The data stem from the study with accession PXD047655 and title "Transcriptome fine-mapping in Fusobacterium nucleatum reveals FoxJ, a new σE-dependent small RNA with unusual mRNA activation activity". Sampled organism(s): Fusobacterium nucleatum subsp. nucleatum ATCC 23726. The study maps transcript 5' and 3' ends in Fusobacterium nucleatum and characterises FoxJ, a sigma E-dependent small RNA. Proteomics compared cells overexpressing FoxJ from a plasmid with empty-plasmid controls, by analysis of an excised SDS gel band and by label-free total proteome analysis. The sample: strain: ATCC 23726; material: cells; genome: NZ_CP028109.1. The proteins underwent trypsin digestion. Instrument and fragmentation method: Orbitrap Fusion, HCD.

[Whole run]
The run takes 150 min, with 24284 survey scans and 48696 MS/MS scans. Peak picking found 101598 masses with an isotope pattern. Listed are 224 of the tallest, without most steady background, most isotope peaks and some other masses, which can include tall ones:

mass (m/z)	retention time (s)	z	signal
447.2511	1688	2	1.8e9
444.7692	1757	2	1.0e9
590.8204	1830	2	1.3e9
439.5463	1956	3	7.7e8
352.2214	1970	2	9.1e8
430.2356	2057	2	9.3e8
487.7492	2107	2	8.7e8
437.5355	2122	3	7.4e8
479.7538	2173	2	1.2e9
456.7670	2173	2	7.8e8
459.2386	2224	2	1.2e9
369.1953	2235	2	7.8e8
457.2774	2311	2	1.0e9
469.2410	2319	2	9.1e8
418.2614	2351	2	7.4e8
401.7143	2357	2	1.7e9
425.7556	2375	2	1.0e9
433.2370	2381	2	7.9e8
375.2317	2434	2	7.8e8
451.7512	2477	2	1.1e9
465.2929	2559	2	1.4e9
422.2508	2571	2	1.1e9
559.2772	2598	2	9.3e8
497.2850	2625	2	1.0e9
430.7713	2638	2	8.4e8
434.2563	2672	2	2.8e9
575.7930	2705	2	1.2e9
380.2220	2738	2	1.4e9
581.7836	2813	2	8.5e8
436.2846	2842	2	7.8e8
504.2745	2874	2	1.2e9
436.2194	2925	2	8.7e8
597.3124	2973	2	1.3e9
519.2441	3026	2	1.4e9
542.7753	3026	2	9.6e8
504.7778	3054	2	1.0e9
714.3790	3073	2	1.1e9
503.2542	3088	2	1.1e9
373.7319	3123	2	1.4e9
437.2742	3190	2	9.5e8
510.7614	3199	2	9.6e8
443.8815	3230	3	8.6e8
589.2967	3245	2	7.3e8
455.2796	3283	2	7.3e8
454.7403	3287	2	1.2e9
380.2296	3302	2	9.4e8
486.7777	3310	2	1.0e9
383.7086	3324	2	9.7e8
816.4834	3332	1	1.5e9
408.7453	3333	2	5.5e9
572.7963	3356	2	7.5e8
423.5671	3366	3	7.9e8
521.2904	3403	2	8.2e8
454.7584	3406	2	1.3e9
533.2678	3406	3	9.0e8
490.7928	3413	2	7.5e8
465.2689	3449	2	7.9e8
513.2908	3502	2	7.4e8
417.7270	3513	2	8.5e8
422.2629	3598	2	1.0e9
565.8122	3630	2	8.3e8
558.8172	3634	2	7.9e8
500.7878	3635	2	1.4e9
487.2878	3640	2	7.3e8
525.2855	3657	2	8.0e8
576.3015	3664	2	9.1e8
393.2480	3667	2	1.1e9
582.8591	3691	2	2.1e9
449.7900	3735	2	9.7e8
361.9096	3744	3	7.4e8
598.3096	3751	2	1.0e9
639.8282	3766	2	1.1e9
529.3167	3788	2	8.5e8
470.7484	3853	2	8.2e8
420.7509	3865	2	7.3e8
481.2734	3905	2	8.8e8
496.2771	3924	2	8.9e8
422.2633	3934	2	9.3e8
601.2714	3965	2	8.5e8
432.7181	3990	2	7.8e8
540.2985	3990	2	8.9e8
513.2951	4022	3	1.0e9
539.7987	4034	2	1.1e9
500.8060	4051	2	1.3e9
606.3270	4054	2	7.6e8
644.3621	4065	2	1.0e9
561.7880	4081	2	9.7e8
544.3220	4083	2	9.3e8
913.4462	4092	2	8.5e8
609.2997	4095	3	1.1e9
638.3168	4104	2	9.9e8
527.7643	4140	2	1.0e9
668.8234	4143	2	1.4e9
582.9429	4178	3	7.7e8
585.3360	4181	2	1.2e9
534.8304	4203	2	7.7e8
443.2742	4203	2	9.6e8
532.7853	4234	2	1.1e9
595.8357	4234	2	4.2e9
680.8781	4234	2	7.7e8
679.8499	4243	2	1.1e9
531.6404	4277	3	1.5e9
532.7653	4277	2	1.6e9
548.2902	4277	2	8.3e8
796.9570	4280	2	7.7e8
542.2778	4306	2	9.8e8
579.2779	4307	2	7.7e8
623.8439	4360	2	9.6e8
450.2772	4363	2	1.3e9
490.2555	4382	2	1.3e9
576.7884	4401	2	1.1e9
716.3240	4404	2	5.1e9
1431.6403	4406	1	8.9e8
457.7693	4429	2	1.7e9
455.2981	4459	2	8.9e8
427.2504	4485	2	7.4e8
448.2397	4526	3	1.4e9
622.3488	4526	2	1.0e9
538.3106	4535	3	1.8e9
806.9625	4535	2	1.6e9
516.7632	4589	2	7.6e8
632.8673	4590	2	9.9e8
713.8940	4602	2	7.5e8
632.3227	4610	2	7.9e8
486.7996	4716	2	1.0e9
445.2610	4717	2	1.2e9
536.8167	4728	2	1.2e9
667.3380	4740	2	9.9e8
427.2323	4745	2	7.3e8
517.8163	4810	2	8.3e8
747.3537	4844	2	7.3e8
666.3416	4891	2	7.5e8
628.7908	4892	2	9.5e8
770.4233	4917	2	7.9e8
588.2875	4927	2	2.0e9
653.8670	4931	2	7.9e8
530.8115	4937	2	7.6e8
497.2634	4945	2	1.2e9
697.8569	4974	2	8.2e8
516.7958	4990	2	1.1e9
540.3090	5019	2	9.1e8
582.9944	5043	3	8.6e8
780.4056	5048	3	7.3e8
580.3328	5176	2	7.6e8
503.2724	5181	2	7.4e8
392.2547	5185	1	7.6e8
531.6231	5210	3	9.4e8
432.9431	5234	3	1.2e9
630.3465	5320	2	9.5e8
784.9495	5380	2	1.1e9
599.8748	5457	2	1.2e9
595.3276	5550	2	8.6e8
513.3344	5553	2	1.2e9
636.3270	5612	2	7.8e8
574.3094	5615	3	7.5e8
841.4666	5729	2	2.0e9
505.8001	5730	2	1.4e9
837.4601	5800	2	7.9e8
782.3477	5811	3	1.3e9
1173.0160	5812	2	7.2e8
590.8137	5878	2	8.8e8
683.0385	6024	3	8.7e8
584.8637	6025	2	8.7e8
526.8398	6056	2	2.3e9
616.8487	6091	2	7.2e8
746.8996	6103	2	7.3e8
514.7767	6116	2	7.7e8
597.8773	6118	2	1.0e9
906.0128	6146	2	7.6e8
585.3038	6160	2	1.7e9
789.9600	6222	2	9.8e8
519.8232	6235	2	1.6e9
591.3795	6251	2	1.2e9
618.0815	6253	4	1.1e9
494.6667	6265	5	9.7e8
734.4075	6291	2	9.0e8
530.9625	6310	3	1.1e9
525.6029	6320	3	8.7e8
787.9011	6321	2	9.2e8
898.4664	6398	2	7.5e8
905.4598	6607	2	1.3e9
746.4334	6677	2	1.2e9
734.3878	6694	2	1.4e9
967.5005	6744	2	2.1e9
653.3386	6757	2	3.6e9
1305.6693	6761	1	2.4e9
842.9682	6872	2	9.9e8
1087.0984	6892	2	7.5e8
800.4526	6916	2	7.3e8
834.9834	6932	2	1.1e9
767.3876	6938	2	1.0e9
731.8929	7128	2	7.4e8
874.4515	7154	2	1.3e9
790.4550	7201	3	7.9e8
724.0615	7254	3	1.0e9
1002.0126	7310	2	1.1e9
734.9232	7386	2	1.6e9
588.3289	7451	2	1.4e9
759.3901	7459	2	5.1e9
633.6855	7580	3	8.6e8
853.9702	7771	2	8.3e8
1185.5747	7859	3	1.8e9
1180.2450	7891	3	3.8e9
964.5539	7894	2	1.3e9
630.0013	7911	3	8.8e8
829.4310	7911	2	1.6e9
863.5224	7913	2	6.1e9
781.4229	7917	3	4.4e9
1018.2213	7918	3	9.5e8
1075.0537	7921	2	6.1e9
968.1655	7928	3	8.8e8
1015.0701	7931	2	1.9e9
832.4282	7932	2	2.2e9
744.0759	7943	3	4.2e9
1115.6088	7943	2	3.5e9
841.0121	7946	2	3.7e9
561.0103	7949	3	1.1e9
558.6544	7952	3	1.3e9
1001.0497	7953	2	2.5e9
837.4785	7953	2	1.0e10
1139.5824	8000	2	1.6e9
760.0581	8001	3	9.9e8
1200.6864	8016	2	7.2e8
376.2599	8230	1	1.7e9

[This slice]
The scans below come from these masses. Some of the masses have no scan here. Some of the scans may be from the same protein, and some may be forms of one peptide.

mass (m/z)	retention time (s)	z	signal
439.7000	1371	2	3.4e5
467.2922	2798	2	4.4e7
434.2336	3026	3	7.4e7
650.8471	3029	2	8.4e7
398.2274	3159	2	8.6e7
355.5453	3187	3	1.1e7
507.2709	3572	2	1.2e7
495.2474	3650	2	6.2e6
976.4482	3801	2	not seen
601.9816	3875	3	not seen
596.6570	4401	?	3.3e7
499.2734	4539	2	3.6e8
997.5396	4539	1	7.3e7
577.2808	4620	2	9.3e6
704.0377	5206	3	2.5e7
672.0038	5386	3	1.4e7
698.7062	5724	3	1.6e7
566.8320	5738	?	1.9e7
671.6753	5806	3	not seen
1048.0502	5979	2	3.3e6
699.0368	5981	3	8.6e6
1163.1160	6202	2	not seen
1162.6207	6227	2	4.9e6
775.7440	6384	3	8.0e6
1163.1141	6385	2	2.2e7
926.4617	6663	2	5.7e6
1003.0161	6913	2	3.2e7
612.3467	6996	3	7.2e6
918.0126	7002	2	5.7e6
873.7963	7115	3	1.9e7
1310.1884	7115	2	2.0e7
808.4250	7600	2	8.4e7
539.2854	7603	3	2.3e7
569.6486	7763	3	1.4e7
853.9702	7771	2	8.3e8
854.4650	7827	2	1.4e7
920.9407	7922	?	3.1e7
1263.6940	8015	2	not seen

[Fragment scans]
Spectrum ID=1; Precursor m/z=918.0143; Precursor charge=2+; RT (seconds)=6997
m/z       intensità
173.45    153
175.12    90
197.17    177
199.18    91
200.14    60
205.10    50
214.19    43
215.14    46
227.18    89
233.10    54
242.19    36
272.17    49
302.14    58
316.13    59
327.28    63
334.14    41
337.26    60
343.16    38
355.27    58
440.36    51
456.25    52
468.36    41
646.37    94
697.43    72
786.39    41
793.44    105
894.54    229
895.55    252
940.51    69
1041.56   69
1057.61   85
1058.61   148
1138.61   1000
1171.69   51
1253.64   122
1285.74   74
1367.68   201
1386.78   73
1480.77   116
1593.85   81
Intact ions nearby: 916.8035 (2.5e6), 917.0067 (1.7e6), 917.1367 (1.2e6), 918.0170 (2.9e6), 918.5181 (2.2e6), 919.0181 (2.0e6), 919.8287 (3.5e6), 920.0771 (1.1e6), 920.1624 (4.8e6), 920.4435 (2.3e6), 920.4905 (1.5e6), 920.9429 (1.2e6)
Best match: KILLNDPTFFGAMLVR (99%)
Labelled peaks:
1138.61,y10
1367.68,y12
1253.64,y11
1480.77,y13
793.44,y7
646.37,y6
199.18,internal IL-CO
175.12,y1
227.18,internal IL
1593.85,y14
697.43,b6
940.51,y8
1041.56,y9
327.28,a3
337.26,b3-H2O
355.27,b3
456.25,internal LLND
440.36,a4
214.19,a2
468.36,b4
343.16,internal LND
242.19,b2

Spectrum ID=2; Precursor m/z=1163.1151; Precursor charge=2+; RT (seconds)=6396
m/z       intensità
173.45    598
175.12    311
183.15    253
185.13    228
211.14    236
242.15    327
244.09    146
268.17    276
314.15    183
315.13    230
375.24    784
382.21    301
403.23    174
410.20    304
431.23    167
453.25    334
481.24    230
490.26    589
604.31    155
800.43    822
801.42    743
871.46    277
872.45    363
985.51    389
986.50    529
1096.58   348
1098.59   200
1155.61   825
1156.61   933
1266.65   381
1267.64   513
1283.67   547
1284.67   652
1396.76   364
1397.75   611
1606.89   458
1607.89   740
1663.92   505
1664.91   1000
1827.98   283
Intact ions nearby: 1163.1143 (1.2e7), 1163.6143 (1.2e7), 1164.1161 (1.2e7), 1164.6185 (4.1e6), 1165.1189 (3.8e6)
Best match: LAGAN(deam)AYGPIIQGLNAPVNDLSR (90%)
Labelled peaks:
1664.91,y16 iso1
1155.61,y11
800.43,y7
375.24,y3
1607.89,y15 iso1
1284.67,y12 iso1
1397.75,y13 iso1
490.26,y4
1283.67,y12
1663.92,y16
1606.89,y15
985.51,y9
1266.65,y12-NH3
1396.76,y13
242.15,b3
175.12,y1
410.20,b5-H2O
382.21,internal NAPV
871.46,y8
268.17,internal GPI
183.15,internal PI-CO
211.14,internal PI
481.24,b6-H2O
315.13,internal AGAN(deam)
185.13,b2
1098.59,y10
431.23,internal YGPI
604.31,y5
244.09,internal GAN(deam)

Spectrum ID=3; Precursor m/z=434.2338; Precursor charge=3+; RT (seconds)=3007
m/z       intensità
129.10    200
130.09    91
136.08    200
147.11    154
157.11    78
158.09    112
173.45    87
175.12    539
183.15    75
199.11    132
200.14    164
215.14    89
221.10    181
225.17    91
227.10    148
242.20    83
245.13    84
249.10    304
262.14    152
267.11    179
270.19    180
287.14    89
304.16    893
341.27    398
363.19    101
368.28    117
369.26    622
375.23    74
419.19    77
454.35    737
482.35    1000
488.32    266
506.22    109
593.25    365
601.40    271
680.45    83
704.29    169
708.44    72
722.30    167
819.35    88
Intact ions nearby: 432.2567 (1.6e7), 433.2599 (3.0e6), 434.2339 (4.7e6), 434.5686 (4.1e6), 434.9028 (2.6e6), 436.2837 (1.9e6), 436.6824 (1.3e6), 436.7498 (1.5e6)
Best match: RIVLPESSDER (99%)
Labelled peaks:
482.35,b4
304.16,y2
454.35,a4
369.26,b3
175.12,y1
341.27,a3
593.25,y5
270.19,b2
704.29,y6-H2O
722.30,y6
227.10,internal PE
199.11,internal PE-CO
158.09,y1-NH3
506.22,y4
287.14,y2-NH3
819.35,y7
680.45,a6
242.20,a2
157.11,y1-H2O
419.19,y3
708.44,b6

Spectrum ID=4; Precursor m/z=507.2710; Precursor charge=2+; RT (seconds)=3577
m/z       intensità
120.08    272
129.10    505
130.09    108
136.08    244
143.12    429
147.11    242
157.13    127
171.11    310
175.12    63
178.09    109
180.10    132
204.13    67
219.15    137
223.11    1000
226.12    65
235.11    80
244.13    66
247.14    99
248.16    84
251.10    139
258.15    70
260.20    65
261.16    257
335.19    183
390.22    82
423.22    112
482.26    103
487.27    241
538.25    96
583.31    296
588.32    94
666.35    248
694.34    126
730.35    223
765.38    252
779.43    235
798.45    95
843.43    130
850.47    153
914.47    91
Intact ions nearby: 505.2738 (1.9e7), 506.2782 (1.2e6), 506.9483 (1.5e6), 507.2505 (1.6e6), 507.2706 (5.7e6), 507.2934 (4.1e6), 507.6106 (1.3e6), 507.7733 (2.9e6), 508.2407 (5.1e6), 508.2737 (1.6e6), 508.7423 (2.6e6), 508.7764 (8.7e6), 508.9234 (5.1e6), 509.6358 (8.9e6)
Best match: VALM(ox)TFSTK (99%)
Labelled peaks:
129.10,y1-H2O
143.12,a2
171.11,b2
583.31,y5
120.08,imm F
666.35,y6-CH4SO
147.11,y1
779.43,y7-CH4SO
730.35,y6
335.19,y3
850.47,y8-CH4SO
843.43,y7
130.09,y1-NH3
482.26,y4
914.47,y8
248.16,y2
Probably mixed in: SYAGVDFEK/2 at m/z 508.24, with b2 251.10, y3 423.22, y4 538.25, y6 694.34, y7 765.38

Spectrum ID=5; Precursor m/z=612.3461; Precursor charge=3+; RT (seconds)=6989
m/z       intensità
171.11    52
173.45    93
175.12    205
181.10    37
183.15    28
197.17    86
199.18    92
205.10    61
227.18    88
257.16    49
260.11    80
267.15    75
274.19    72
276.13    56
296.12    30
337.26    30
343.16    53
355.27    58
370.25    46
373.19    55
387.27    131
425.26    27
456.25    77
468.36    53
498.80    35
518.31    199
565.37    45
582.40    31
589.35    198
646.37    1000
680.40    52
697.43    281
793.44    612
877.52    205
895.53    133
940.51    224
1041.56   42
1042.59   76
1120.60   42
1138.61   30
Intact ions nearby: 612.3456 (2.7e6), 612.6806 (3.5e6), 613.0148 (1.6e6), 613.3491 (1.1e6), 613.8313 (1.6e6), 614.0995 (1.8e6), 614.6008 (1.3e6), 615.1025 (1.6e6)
Same neutral mass as scan 1, in a different charge state and at about the same time. Shared peaks include scan 1's b4, b6, y1, y6, y7, y8, y9 and y10.
Best match: KILLNDPTFFGAMLVR (99%)
Labelled peaks:
646.37,y6
793.44,y7
697.43,b6
940.51,y8
175.12,y1
877.52,b8-H2O
518.31,y4
589.35,y5
895.53,b8
387.27,y3
199.18,internal IL-CO
227.18,internal IL
260.11,internal GAM
456.25,internal LLND
1042.59,b9
274.19,y2
205.10,internal FG
355.27,b3
276.13,internal FGA
373.19,internal GAML
468.36,b4
343.16,internal LND
680.40,b6-NH3
257.16,y2-NH3
370.25,y3-NH3
565.37,b5-NH3
1041.56,y9
1120.60,y10-H2O
582.40,b5
337.26,b3-H2O
1138.61,y10

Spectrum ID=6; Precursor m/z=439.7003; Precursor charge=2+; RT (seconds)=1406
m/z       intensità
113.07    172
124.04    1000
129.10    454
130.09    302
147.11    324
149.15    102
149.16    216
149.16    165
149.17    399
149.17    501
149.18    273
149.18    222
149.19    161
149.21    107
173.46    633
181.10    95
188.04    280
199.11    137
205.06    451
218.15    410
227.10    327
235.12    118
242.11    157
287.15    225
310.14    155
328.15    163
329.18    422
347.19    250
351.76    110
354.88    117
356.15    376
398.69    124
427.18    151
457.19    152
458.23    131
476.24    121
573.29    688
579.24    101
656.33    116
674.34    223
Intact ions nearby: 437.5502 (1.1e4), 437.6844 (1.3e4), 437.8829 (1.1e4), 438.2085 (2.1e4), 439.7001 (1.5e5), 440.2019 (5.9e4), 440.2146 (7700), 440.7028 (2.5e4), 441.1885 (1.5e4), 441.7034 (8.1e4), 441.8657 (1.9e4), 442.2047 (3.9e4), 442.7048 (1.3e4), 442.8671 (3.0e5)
Best match: GM(ox)TPEEAK (99%)
Labelled peaks:
573.29,y5
129.10,y1-H2O
205.06,b2
329.18,y3-H2O
218.15,y2
356.15,internal PEE
147.11,y1
130.09,y1-NH3
347.19,y3
287.15,y5++
674.34,y6
328.15,internal TPE
242.11,b3-CH4SO
310.14,internal TPE-H2O
457.19,internal TPEE
427.18,internal PEEA
458.23,y4-H2O
476.24,y4
656.33,y6-H2O

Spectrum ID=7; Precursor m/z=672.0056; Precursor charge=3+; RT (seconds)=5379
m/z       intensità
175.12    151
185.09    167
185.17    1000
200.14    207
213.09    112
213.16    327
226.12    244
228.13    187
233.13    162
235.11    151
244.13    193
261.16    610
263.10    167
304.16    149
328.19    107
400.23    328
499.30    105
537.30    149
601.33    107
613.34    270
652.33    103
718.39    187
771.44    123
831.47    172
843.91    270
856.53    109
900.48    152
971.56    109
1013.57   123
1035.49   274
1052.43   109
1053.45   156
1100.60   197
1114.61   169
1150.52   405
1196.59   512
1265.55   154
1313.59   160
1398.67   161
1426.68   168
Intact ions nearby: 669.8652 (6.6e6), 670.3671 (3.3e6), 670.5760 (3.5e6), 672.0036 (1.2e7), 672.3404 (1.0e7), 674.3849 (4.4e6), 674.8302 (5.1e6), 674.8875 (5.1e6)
Best match: IVDPYNFERLN(deam)DYINK (45%); IVDPYN(deam)FERLNDYINK (40%)
Too few site-determining ions to place the modification firmly.
Labelled peaks, assuming the first:
185.17,a2
261.16,y2
213.16,b2
843.91,y13++
244.13,y2-NH3
537.30,y4
328.19,b3
652.33,y5

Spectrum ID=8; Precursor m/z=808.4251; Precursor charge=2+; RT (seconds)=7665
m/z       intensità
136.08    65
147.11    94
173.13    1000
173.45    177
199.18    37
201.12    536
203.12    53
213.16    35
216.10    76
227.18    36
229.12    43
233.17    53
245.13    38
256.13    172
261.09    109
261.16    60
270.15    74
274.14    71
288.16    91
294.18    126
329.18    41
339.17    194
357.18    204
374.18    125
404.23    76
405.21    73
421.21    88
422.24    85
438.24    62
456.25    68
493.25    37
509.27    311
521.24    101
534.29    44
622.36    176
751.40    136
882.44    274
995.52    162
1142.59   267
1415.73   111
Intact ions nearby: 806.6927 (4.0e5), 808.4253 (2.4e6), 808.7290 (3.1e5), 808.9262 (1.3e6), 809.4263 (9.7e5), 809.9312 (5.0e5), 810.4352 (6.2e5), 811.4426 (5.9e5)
Best match: TVSSVFIMELSQFK (99%)
Labelled peaks:
173.13,a2
201.12,b2
509.27,y4
882.44,y7
1142.59,y9
357.18,b4-H2O
622.36,y5
256.13,internal VSS-H2O
995.52,y8
751.40,y6
294.18,y2
374.18,internal IME
1415.73,y12
261.09,internal ME
521.24,internal FIME
147.11,y1
288.16,b3
421.21,internal SSVF
422.24,y3
404.23,y3-H2O
216.10,internal SQ
270.15,b3-H2O
405.21,y3-NH3
274.14,internal VSS
456.25,b5-H2O
261.16,internal FI
233.17,internal FI-CO
329.18,internal LSQ
245.13,internal IM

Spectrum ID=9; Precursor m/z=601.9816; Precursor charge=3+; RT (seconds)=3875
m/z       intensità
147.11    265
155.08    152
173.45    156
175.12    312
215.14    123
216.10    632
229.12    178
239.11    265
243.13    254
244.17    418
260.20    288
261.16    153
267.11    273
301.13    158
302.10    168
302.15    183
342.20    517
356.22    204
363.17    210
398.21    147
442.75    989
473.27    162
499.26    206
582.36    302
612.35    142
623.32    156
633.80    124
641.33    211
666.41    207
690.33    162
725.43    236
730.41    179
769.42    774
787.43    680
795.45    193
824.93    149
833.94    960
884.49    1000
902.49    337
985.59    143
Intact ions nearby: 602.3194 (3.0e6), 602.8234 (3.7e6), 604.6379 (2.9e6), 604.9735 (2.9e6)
Best match: HEC(cam)VDRVIEAGHILR (99%)
Labelled peaks:
833.94,y14++
769.42,y13++
342.20,internal VIE
175.12,y1
582.36,y10++
267.11,b2
239.11,a2
666.41,y6
795.45,y7
824.93,y14-H2O++
633.80,b11++
Probably mixed in: SQFILITHNK/2 at m/z 600.84, with y1 147.11, b2 216.10, y2 261.16, b3 363.17, y3 398.21, y4 499.26, y5 612.35, y6 725.43, y8 985.59

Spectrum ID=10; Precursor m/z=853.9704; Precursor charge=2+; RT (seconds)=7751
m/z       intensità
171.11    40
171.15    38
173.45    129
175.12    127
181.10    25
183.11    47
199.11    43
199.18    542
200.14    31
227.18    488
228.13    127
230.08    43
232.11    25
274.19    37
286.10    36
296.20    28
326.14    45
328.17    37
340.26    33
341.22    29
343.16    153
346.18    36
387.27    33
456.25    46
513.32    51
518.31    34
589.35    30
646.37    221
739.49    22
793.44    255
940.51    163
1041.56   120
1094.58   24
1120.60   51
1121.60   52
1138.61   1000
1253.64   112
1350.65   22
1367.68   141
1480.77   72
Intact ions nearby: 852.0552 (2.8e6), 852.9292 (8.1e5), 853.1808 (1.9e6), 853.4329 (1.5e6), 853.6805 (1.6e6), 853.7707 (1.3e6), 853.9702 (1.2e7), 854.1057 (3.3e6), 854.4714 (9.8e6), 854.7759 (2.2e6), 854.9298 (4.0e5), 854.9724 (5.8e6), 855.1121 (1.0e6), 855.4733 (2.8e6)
Against scan 1, the neutral mass is about 128.09 Da lighter. Shared peaks include scan 1's y6, y7, y8, y9, y10, y11, y12 and y13. Shifted by that mass: scan 1's b4 to 340.26 (b3 here).
Best match: ILLNDPTFFGAMLVR (99%)
Labelled peaks:
1138.61,y10
199.18,a2
227.18,b2
793.44,y7
646.37,y6
940.51,y8
343.16,internal LND
1367.68,y12
175.12,y1
228.13,internal LN
1041.56,y9
1253.64,y11
1480.77,y13
1121.60,y10-H2O iso1
1120.60,y10-H2O
456.25,internal LLND
199.11,internal PT
230.08,internal ND
171.11,internal PT-CO
328.17,internal PTF-H2O
274.19,y2
346.18,internal PTF
518.31,y4
340.26,b3
387.27,y3
200.14,internal LN-CO
589.35,y5
341.22,internal LLN
181.10,internal PT-H2O
1350.65,y12-NH3

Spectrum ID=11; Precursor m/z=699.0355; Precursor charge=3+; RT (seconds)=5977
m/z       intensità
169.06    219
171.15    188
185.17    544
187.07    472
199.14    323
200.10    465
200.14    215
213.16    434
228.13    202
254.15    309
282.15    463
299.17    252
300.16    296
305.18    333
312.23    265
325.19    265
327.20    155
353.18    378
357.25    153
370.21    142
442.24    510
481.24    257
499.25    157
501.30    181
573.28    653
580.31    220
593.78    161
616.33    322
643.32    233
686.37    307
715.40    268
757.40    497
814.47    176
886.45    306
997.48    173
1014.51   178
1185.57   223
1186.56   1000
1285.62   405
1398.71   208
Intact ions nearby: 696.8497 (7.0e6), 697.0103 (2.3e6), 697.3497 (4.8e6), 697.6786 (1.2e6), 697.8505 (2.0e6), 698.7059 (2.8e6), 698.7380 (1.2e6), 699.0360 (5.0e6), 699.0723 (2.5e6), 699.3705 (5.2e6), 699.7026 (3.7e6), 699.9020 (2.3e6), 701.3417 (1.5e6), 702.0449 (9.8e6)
Best match: EGLAQVVLVGN(deam)QEAIMHSAK (98%)
Labelled peaks:
1186.56,y11
573.28,y5
185.17,internal VL-CO
442.24,y4
757.40,y7
187.07,b2
200.10,internal AQ
282.15,b3-H2O
213.16,internal VL
1285.62,y12
353.18,b4-H2O
305.18,y3
199.14,internal VV
686.37,y6
886.45,y8
300.16,b3
312.23,internal VVL
481.24,b5-H2O
299.17,internal AQV
643.32,y12++
580.31,b6-H2O
169.06,b2-H2O
200.14,y2-H2O
1398.71,y13
228.13,internal QV
171.15,internal VV-CO
1014.51,y9
997.48,y9-NH3
593.78,y11++
499.25,b5
327.20,internal QVV
370.21,internal GLAQ

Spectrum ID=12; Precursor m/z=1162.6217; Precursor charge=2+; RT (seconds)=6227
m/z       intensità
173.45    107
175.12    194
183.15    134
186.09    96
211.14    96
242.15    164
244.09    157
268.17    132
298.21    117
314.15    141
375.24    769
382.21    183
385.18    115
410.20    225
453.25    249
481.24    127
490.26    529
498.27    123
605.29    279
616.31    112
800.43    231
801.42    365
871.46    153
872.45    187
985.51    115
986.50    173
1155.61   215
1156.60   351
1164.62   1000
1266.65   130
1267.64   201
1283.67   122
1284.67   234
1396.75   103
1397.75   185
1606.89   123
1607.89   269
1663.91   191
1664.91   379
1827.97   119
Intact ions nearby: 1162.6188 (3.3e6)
Relative to scan 2, the neutral mass is about 0.99 Da lighter. Shared peaks include scan 2's y7, y8, y9, y11, y12, y13, y15 and y16.
Best match: LAGANAYGPIIQGLNAPVNDLSR (99%)
Labelled peaks:
375.24,y3
490.26,y4
1664.91,y16 iso1
800.43,y7
410.20,b5-NH3
1155.61,y11
1267.64,y12-NH3 iso1
175.12,y1
1663.91,y16
382.21,internal NAPV
242.15,b3
871.46,y8
314.15,internal AGAN
268.17,internal GPI
1266.65,y12-NH3
481.24,b6-NH3
1606.89,y15
498.27,b6
1283.67,y12
985.51,y9
1396.75,y13

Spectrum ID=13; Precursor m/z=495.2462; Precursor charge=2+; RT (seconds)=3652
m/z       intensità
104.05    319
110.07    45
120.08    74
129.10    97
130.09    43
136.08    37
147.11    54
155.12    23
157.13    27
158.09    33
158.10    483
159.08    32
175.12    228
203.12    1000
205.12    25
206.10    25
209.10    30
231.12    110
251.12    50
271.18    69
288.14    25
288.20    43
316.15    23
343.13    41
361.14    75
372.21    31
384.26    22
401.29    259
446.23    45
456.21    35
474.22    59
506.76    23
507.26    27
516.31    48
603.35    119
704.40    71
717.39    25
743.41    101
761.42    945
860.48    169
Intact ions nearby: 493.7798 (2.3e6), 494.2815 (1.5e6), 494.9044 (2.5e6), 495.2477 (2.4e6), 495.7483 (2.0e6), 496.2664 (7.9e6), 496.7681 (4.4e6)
Best match: no confident match

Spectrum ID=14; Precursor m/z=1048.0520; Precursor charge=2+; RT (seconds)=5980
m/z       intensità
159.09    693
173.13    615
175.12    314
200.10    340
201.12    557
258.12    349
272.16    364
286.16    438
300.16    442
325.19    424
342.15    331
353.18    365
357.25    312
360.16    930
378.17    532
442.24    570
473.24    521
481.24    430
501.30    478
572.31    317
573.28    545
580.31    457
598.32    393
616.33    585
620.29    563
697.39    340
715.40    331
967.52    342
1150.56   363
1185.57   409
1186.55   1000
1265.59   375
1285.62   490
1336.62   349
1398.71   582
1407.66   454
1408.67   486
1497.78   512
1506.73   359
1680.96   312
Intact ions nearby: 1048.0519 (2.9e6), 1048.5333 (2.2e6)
The same neutral mass as scan 11, at another charge and at about the same time. Recurring here: scan 11's b3, y4, y5, y11, y12 and y13.
Best match: EGLAQVVLVGN(deam)QEAIMHSAK (70%); EGLAQVVLVGNQ(deam)EAIMHSAK (10%)
Too few site-determining ions to place the modification firmly.
Labelled peaks, assuming the first:
1186.55,y11
1398.71,y13
442.24,y4
201.12,y2-NH3
573.28,y5
1497.78,y14
1285.62,y12
580.31,b6-H2O
300.16,b3
481.24,b5-H2O
598.32,b6
353.18,b4-H2O
272.16,a3
697.39,b7

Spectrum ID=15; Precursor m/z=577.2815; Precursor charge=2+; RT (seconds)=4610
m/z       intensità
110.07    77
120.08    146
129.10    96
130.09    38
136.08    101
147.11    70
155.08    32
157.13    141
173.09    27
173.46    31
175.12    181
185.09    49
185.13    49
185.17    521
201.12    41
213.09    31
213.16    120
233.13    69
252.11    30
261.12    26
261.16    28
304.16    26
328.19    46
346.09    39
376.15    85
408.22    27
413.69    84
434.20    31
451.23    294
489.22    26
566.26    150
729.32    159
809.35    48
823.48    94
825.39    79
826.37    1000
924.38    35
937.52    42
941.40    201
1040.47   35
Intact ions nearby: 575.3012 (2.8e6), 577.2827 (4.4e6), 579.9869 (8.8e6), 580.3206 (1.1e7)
Best match: IVDPYN(deam)FER (99%)
Labelled peaks:
826.37,y6
185.17,a2
451.23,y3
941.40,y7
175.12,y1
729.32,y5
566.26,y4
120.08,imm F
213.16,b2
136.08,imm Y
376.15,internal DPY
413.69,y6++
233.13,internal PY-CO
185.09,internal DP-CO
809.35,y6-NH3
328.19,b3
1040.47,y8
924.38,y7-NH3
213.09,internal DP
434.20,y3-NH3
261.12,internal PY
304.16,y2

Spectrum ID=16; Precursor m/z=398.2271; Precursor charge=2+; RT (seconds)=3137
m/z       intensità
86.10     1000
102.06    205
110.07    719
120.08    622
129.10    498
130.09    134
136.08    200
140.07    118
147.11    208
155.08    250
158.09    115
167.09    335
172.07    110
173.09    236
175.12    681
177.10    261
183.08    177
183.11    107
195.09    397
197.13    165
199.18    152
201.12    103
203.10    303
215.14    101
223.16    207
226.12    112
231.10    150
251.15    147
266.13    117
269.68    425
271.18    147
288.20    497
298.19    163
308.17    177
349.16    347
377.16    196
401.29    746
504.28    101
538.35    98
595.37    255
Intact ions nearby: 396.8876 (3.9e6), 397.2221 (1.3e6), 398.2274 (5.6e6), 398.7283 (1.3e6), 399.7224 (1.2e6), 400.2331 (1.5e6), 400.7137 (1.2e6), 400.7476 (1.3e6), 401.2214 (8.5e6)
Best match: EAGHILR (99%)
Labelled peaks:
86.10,imm L/I
401.29,y3
110.07,imm H
175.12,y1
288.20,y2
269.68,y4++
195.09,internal GH
167.09,internal GH-CO
595.37,y5
173.09,a2
223.16,internal HI-CO
102.06,a1
377.16,b4-H2O
308.17,internal GHI
183.08,b2-H2O
298.19,y5++
271.18,y2-NH3
251.15,internal HI
266.13,internal AGH
158.09,y1-NH3
538.35,y4

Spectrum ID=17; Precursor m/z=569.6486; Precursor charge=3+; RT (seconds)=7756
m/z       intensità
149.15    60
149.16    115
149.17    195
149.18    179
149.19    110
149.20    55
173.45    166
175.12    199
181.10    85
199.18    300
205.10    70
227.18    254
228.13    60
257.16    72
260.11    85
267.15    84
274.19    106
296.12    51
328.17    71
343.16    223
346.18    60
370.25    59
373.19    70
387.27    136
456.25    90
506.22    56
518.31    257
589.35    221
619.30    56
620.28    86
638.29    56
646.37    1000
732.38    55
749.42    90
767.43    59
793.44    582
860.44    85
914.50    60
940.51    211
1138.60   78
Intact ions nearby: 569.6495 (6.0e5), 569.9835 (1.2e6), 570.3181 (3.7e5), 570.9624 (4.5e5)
Same neutral mass as scan 10, in a different charge state and at about the same time. Recurring here: scan 10's y2, y3, y4, y5, y6, y7, y8 and y10.
Best match: ILLNDPTFFGAMLVR (99%)
Labelled peaks:
646.37,y6
793.44,y7
199.18,a2
518.31,y4
227.18,b2
343.16,internal LND
589.35,y5
940.51,y8
175.12,y1
387.27,y3
274.19,y2
456.25,internal LLND
749.42,b7-H2O
260.11,internal GAM
1138.60,y10
257.16,y2-NH3
328.17,internal PTF-H2O
373.19,internal GAML
205.10,internal FG
914.50,b8
228.13,internal LN
346.18,internal PTF
767.43,b7
370.25,y3-NH3

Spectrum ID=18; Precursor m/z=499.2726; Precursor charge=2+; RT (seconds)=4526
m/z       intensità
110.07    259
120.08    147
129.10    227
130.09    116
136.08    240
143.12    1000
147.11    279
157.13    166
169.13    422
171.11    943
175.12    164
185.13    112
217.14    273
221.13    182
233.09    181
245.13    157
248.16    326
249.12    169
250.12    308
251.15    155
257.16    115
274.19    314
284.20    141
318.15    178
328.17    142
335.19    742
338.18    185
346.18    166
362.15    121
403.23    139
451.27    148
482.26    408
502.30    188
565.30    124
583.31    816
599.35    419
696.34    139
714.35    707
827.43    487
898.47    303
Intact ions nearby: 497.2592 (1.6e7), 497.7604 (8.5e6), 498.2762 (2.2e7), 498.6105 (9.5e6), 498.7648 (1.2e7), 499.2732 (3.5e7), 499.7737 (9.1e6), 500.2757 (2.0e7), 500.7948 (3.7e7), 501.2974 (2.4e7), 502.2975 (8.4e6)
Compared with scan 4, this peptide measures about 16.00 Da lighter. Shared peaks include that scan's b2, y1, y2, y3, y4 and y5. Shifted by that mass: scan 4's y6 to 714.35, y7 to 827.43, y8 to 898.47.
Best match: VALMTFSTK (99%)
Labelled peaks:
143.12,a2
171.11,b2
583.31,y5
335.19,y3
714.35,y6
827.43,y7
482.26,y4
248.16,y2
898.47,y8
147.11,y1
217.14,internal LM-CO
129.10,y1-H2O
221.13,internal TF-CO
233.09,internal MT
249.12,internal TF
157.13,internal AL-CO
346.18,internal LMT
245.13,internal LM
120.08,imm F
328.17,internal LMT-H2O
284.20,b3
696.34,y6-H2O
565.30,y5-H2O
130.09,y1-NH3
185.13,internal AL
Probably mixed in: ISLHLNESPVEVR/3 at m/z 498.28, with y1 175.12, y2 274.19, y3 403.23, b4 451.27, y4 502.30, y5 599.35

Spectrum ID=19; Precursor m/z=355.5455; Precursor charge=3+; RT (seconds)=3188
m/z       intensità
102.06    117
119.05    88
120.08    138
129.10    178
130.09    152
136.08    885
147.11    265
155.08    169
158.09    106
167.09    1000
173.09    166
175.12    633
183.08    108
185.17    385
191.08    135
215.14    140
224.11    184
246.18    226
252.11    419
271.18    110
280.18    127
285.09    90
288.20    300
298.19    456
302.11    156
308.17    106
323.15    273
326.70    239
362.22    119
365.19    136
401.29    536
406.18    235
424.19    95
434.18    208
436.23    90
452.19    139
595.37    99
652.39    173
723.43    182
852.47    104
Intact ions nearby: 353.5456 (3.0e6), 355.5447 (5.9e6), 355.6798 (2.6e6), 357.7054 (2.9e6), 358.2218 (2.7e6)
Relative to scan 16, the neutral mass is about 269.18 Da heavier. The peaks in common include that scan's y1, y2 and y3.
Best match: VIEAGH(cam)ILR (90%)
Labelled peaks:
175.12,y1
401.29,y3
298.19,y4++
185.17,a2
288.20,y2
323.15,internal AGH(cam)
326.70,y5++
723.43,y6
652.39,y5
452.19,internal EAGH(cam)
365.19,internal GH(cam)I
362.22,y6++
102.06,imm E
271.18,y2-NH3
158.09,y1-NH3
852.47,y7
595.37,y4
436.23,internal AGH(cam)I

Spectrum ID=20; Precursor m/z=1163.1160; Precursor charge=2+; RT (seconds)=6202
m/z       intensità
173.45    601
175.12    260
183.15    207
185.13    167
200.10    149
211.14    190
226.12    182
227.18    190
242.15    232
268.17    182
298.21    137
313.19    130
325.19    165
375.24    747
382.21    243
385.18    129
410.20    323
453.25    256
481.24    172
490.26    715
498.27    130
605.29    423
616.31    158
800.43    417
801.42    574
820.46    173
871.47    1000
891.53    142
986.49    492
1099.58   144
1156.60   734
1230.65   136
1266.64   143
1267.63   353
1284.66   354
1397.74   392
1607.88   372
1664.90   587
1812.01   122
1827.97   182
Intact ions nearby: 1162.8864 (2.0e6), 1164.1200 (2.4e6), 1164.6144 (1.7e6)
The same precursor as scan 2, but 3 min earlier. A modification may sit on another residue here, which would move the fragments between the two sites. The peaks in common include that scan's b2, b3, y1, y3, y4, y7 and y8.
Best match: LAGANAYGPIIQGLN(deam)APVNDLSR (75%); LAGANAYGPIIQGLNAPVN(deam)DLSR (25%)
Too few site-determining ions to place the modification firmly.
Labelled peaks, assuming the first:
871.47,y8
375.24,y3
1156.60,y11
490.26,y4
1664.90,y16
986.49,y9
800.43,y7
1397.74,y13
1607.88,y15
1284.66,y12
1267.63,y12-NH3
410.20,b5-NH3
175.12,y1
382.21,internal APVN
242.15,b3
183.15,internal PI-CO
211.14,internal PI
227.18,internal II
268.17,internal GPI
1827.97,y17
481.24,b6-NH3
185.13,b2
200.10,internal AGA
1099.58,y10
1266.64,y12-H2O
313.19,b4
498.27,b6

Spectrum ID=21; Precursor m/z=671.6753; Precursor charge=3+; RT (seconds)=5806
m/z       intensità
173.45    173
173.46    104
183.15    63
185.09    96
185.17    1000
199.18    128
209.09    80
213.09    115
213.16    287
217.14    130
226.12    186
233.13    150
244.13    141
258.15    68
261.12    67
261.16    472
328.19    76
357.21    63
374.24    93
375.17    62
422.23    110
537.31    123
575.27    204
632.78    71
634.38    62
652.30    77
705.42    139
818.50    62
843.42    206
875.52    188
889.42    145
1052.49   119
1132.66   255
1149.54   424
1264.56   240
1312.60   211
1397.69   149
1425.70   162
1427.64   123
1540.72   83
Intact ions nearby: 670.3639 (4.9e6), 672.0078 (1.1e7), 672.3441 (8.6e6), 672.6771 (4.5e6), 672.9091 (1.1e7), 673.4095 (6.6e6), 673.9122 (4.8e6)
Compared with scan 15, this peptide measures about 859.46 Da heavier. The peaks in common include scan 15's b2 and b3. Moved by the same mass, divided by the ion's charge: scan 15's y6++ to 843.42 (y13++ here).
Best match: IVDPYNFERLNDYINK (90%)
Labelled peaks:
185.17,a2
261.16,y2
213.16,b2
843.42,y13++
244.13,y2-NH3
537.31,y4
374.24,y3
328.19,b3
357.21,y3-NH3
375.17,internal PYN

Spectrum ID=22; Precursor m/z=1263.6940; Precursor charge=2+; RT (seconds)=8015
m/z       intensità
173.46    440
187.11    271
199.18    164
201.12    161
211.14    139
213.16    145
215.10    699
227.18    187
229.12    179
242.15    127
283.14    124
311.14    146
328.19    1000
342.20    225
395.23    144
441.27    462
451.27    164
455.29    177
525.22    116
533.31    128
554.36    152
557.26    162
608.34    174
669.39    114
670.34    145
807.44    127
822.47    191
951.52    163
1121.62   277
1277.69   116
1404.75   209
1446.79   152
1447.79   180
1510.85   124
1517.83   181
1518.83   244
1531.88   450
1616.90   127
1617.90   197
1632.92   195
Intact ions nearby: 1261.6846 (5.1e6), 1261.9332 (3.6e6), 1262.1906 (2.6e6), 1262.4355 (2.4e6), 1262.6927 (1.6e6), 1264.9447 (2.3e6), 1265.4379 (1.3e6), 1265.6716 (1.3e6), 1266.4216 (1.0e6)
Best match: unidentified

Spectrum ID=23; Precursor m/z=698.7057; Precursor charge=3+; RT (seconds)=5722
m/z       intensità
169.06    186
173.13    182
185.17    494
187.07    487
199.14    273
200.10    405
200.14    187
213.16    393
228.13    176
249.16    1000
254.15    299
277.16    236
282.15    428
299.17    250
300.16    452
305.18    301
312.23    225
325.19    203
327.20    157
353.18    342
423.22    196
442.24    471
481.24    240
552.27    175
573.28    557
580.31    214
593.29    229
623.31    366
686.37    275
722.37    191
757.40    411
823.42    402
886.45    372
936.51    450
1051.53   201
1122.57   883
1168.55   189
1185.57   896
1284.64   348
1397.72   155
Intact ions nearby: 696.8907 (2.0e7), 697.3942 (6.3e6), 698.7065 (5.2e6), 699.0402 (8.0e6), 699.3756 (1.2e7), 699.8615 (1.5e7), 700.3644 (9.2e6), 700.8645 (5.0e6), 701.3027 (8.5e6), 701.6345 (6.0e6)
Relative to scan 11, this peptide measures about 0.99 Da lighter. Shared peaks include that scan's b2, b3, y3, y4, y5, y6, y7 and y8. Moved by the same mass, divided by the ion's charge: scan 11's y11 to 1185.57, y11++ to 593.29, y12 to 1284.64, y13 to 1397.72.
Best match: EGLAQVVLVGNQEAIMHSAK (99%)
Labelled peaks:
1185.57,y11
573.28,y5
185.17,internal VL-CO
187.07,b2
442.24,y4
300.16,b3
282.15,b3-H2O
757.40,y7
200.10,internal AQ
213.16,internal VL
886.45,y8
1284.64,y12
353.18,b4-H2O
305.18,y3
686.37,y6
199.14,internal VV
299.17,internal AQV
481.24,b5-H2O
593.29,y11++
312.23,internal VVL
580.31,b6-H2O
1168.55,y11-NH3
200.14,y2-H2O
169.06,b2-H2O
228.13,internal QV
327.20,internal QVV
1397.72,y13

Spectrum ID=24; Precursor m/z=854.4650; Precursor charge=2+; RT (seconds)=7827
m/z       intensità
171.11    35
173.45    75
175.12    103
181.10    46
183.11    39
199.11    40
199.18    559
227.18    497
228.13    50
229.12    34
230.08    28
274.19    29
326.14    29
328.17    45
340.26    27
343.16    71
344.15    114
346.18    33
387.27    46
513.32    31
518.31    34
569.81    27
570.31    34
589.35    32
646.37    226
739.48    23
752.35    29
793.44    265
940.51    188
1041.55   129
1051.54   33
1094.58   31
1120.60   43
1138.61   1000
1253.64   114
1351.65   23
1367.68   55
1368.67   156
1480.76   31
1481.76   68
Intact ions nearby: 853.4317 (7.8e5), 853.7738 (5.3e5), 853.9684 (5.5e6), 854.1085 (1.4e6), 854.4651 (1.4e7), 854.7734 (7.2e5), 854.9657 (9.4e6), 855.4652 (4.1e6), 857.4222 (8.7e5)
Relative to scan 10, the neutral mass is about 0.99 Da heavier. Recurring here: that scan's y4, y5, y6, y7, y8, y9, y10 and y11. Shifted by that mass: that scan's y12 to 1368.67, y13 to 1481.76.
Best match: ILLN(deam)DPTFFGAMLVR (98%)
Labelled peaks:
1138.61,y10
199.18,a2
227.18,b2
793.44,y7
646.37,y6
940.51,y8
1368.67,y12
1041.55,y9
344.15,internal LN(deam)D
1253.64,y11
175.12,y1
1481.76,y13
181.10,internal PT-H2O
387.27,y3
328.17,internal PTF-H2O
1120.60,y10-H2O
199.11,internal PT
171.11,internal PT-CO
229.12,internal LN(deam)
518.31,y4
570.31,b5
346.18,internal PTF
589.35,y5
274.19,y2
340.26,b3
569.81,y10++
1351.65,y12-NH3

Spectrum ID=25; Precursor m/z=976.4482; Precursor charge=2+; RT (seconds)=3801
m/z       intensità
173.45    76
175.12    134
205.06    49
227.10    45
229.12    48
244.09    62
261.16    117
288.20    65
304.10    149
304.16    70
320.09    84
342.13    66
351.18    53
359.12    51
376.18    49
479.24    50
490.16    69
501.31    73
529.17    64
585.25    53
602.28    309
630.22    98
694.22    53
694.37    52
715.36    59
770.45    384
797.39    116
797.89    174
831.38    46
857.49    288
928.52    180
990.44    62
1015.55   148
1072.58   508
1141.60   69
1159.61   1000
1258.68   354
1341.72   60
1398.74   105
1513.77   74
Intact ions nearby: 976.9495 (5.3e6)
Best match: MGDADGM(ox)VSGSASPTANVLR (98%)
Labelled peaks:
1159.61,y12
1072.58,y11
770.45,y7
1258.68,y13
857.49,y8
928.52,y9
304.10,b3
1015.55,y10
175.12,y1
1398.74,y15-CH4SO
630.22,b7-CH4SO
320.09,internal DGM(ox)
1513.77,y16-CH4SO
501.31,y4
490.16,b5
1141.60,y12-H2O
288.20,y2
529.17,b6-H2O
244.09,internal GDA
1341.72,y14-CH4SO
694.22,b7
359.12,internal GDAD
205.06,internal GM(ox)

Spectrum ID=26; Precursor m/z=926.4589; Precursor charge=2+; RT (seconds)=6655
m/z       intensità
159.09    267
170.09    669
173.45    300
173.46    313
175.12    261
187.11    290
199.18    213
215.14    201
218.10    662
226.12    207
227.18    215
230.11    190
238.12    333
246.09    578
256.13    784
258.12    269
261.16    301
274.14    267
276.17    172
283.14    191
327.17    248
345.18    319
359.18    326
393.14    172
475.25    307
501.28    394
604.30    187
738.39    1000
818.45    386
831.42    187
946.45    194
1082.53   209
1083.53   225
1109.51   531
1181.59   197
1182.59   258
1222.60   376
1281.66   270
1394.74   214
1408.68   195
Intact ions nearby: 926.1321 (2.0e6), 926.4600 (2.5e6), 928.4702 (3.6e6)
Best match: VSSVAWLYDNLEDVNK (85%); VSSAVWLYDNLEDVNK (10%)
The peaks leave doubt about the order of one residue pair.
Labelled peaks, assuming the first:
256.13,b3-H2O
1109.51,y9
1222.60,y10
345.18,internal SSVA
475.25,y4
261.16,y2
187.11,b2
159.09,imm W
274.14,b3
1408.68,y11
946.45,y8
831.42,y7
604.30,y5
393.14,internal YDN

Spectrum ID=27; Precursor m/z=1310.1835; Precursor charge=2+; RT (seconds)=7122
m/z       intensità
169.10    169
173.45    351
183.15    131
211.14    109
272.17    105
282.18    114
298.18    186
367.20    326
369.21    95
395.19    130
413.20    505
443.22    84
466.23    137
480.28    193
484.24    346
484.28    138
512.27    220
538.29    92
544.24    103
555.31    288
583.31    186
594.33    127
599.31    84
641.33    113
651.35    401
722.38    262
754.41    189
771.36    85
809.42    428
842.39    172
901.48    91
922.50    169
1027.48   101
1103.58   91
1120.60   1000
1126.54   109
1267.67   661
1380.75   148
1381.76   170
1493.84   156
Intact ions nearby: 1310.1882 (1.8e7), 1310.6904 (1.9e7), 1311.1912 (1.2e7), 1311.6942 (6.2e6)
Best match: APLSDVSGN(deam)ANVLIFPTLSAGNIGYK (90%); APLSDVSGNAN(deam)VLIFPTLSAGNIGYK (5%)
Too few site-determining ions to place the modification firmly.
Labelled peaks, assuming the first:
1120.60,y11
1267.67,y12
413.20,internal PLSD
809.42,y8
651.35,y6
484.24,b5
367.20,y3
555.31,a6
722.38,y7
512.27,internal PLSDV
480.28,y4
298.18,internal PLS
583.31,b6
842.39,b9
1381.76,y13 iso1
169.10,b2
922.50,y9
1493.84,y14
1380.75,y13
466.23,b5-H2O
183.15,internal PL-CO
594.33,y5
282.18,b3
211.14,internal PL
1126.54,b12
1027.48,b11
369.21,b4
1103.58,y11-NH3
599.31,internal PLSDVS

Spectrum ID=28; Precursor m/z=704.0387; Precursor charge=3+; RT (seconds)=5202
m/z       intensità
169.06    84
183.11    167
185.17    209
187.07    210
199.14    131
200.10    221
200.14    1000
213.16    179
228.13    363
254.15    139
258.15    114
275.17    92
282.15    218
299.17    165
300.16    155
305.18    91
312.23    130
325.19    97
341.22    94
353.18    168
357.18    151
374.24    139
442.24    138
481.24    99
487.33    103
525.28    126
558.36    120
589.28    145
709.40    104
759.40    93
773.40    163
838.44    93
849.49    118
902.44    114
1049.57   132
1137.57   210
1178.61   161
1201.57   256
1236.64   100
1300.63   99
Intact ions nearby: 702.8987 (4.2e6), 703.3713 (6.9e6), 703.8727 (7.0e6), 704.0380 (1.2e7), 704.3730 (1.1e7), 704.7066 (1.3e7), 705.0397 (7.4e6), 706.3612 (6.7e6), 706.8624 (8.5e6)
Compared with scan 23, the neutral mass is about 16.00 Da heavier. Recurring here: scan 23's b2, b3, y3 and y4. Moved by the same mass: scan 23's y5 to 589.28, y7 to 773.40, y8 to 902.44, y11 to 1201.57, y12 to 1300.63.
Best match: EGLAQVVLVGNQEAIM(ox)HSAK (90%)
Labelled peaks:
200.14,y2-H2O
1201.57,y11
282.15,b3-H2O
187.07,b2
1137.57,y11-CH4SO
353.18,b4-H2O
299.17,internal AQV
773.40,y7
300.16,b3
589.28,y5
442.24,y4
312.23,internal VVL
525.28,y5-CH4SO
902.44,y8
709.40,y7-CH4SO
1236.64,y12-CH4SO
1300.63,y12
481.24,b5-H2O
838.44,y8-CH4SO
305.18,y3
169.06,b2-H2O

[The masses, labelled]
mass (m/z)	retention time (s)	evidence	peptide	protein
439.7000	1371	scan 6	GM(ox)TPEEAK	pta
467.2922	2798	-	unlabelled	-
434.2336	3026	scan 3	RIVLPESSDER	pta
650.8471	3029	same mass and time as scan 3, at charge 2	RIVLPESSDER	pta
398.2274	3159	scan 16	EAGHILR	pta
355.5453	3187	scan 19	VIEAGH(cam)ILR	pta
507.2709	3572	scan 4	VALM(ox)TFSTK	pta
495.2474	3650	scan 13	unlabelled	-
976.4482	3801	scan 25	MGDADGM(ox)VSGSASPTANVLR	pta
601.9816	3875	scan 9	HEC(cam)VDRVIEAGHILR	pta
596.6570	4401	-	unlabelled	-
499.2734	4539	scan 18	VALMTFSTK	pta
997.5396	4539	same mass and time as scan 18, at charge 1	VALMTFSTK	pta
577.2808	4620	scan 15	IVDPYN(deam)FER	pta
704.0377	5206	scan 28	EGLAQVVLVGNQEAIM(ox)HSAK	pta
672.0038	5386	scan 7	IVDPYNFERLN(deam)DYINK (site uncertain)	pta
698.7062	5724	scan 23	EGLAQVVLVGNQEAIMHSAK	pta
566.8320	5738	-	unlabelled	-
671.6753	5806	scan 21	IVDPYNFERLNDYINK	pta
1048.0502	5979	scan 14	EGLAQVVLVGN(deam)QEAIMHSAK (uncertain)	pta, if the peptide is right
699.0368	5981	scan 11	EGLAQVVLVGN(deam)QEAIMHSAK	pta
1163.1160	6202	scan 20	LAGANAYGPIIQGLN(deam)APVNDLSR (site uncertain)	pta
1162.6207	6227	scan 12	LAGANAYGPIIQGLNAPVNDLSR	pta
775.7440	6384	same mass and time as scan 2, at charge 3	LAGAN(deam)AYGPIIQGLNAPVNDLSR	pta
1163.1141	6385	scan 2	LAGAN(deam)AYGPIIQGLNAPVNDLSR	pta
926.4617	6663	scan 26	VSSVAWLYDNLEDVNK	ADP-ribosylglycohydrolase (D5R9Y5)
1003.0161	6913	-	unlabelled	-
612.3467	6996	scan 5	KILLNDPTFFGAMLVR	pta
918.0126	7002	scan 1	KILLNDPTFFGAMLVR	pta
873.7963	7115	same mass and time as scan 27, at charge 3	APLSDVSGN(deam)ANVLIFPTLSAGNIGYK (site uncertain)	pta
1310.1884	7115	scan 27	APLSDVSGN(deam)ANVLIFPTLSAGNIGYK (site uncertain)	pta
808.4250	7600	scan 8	TVSSVFIMELSQFK	pta
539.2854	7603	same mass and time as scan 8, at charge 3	TVSSVFIMELSQFK	pta
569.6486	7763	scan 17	ILLNDPTFFGAMLVR	pta
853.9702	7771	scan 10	ILLNDPTFFGAMLVR	pta
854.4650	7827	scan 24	ILLN(deam)DPTFFGAMLVR	pta
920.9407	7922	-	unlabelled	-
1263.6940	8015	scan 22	unlabelled	-

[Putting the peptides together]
- Scans 1, 2, 3, 4, 5, 6, 7, 8, 9, 10, 11, 12, 15, 16, 17, 18, 19, 20, 21, 23, 24, 25, 27 and 28: 15 peptides of Phosphate acetyltransferase (pta, D5RD20). These scans cover residues 17-27, 38-57, 68-83, 92-135, 149-162, 206-214, 219-233, 260-285 and 290-312 of its 334 residues. Scan 14 may belong here too.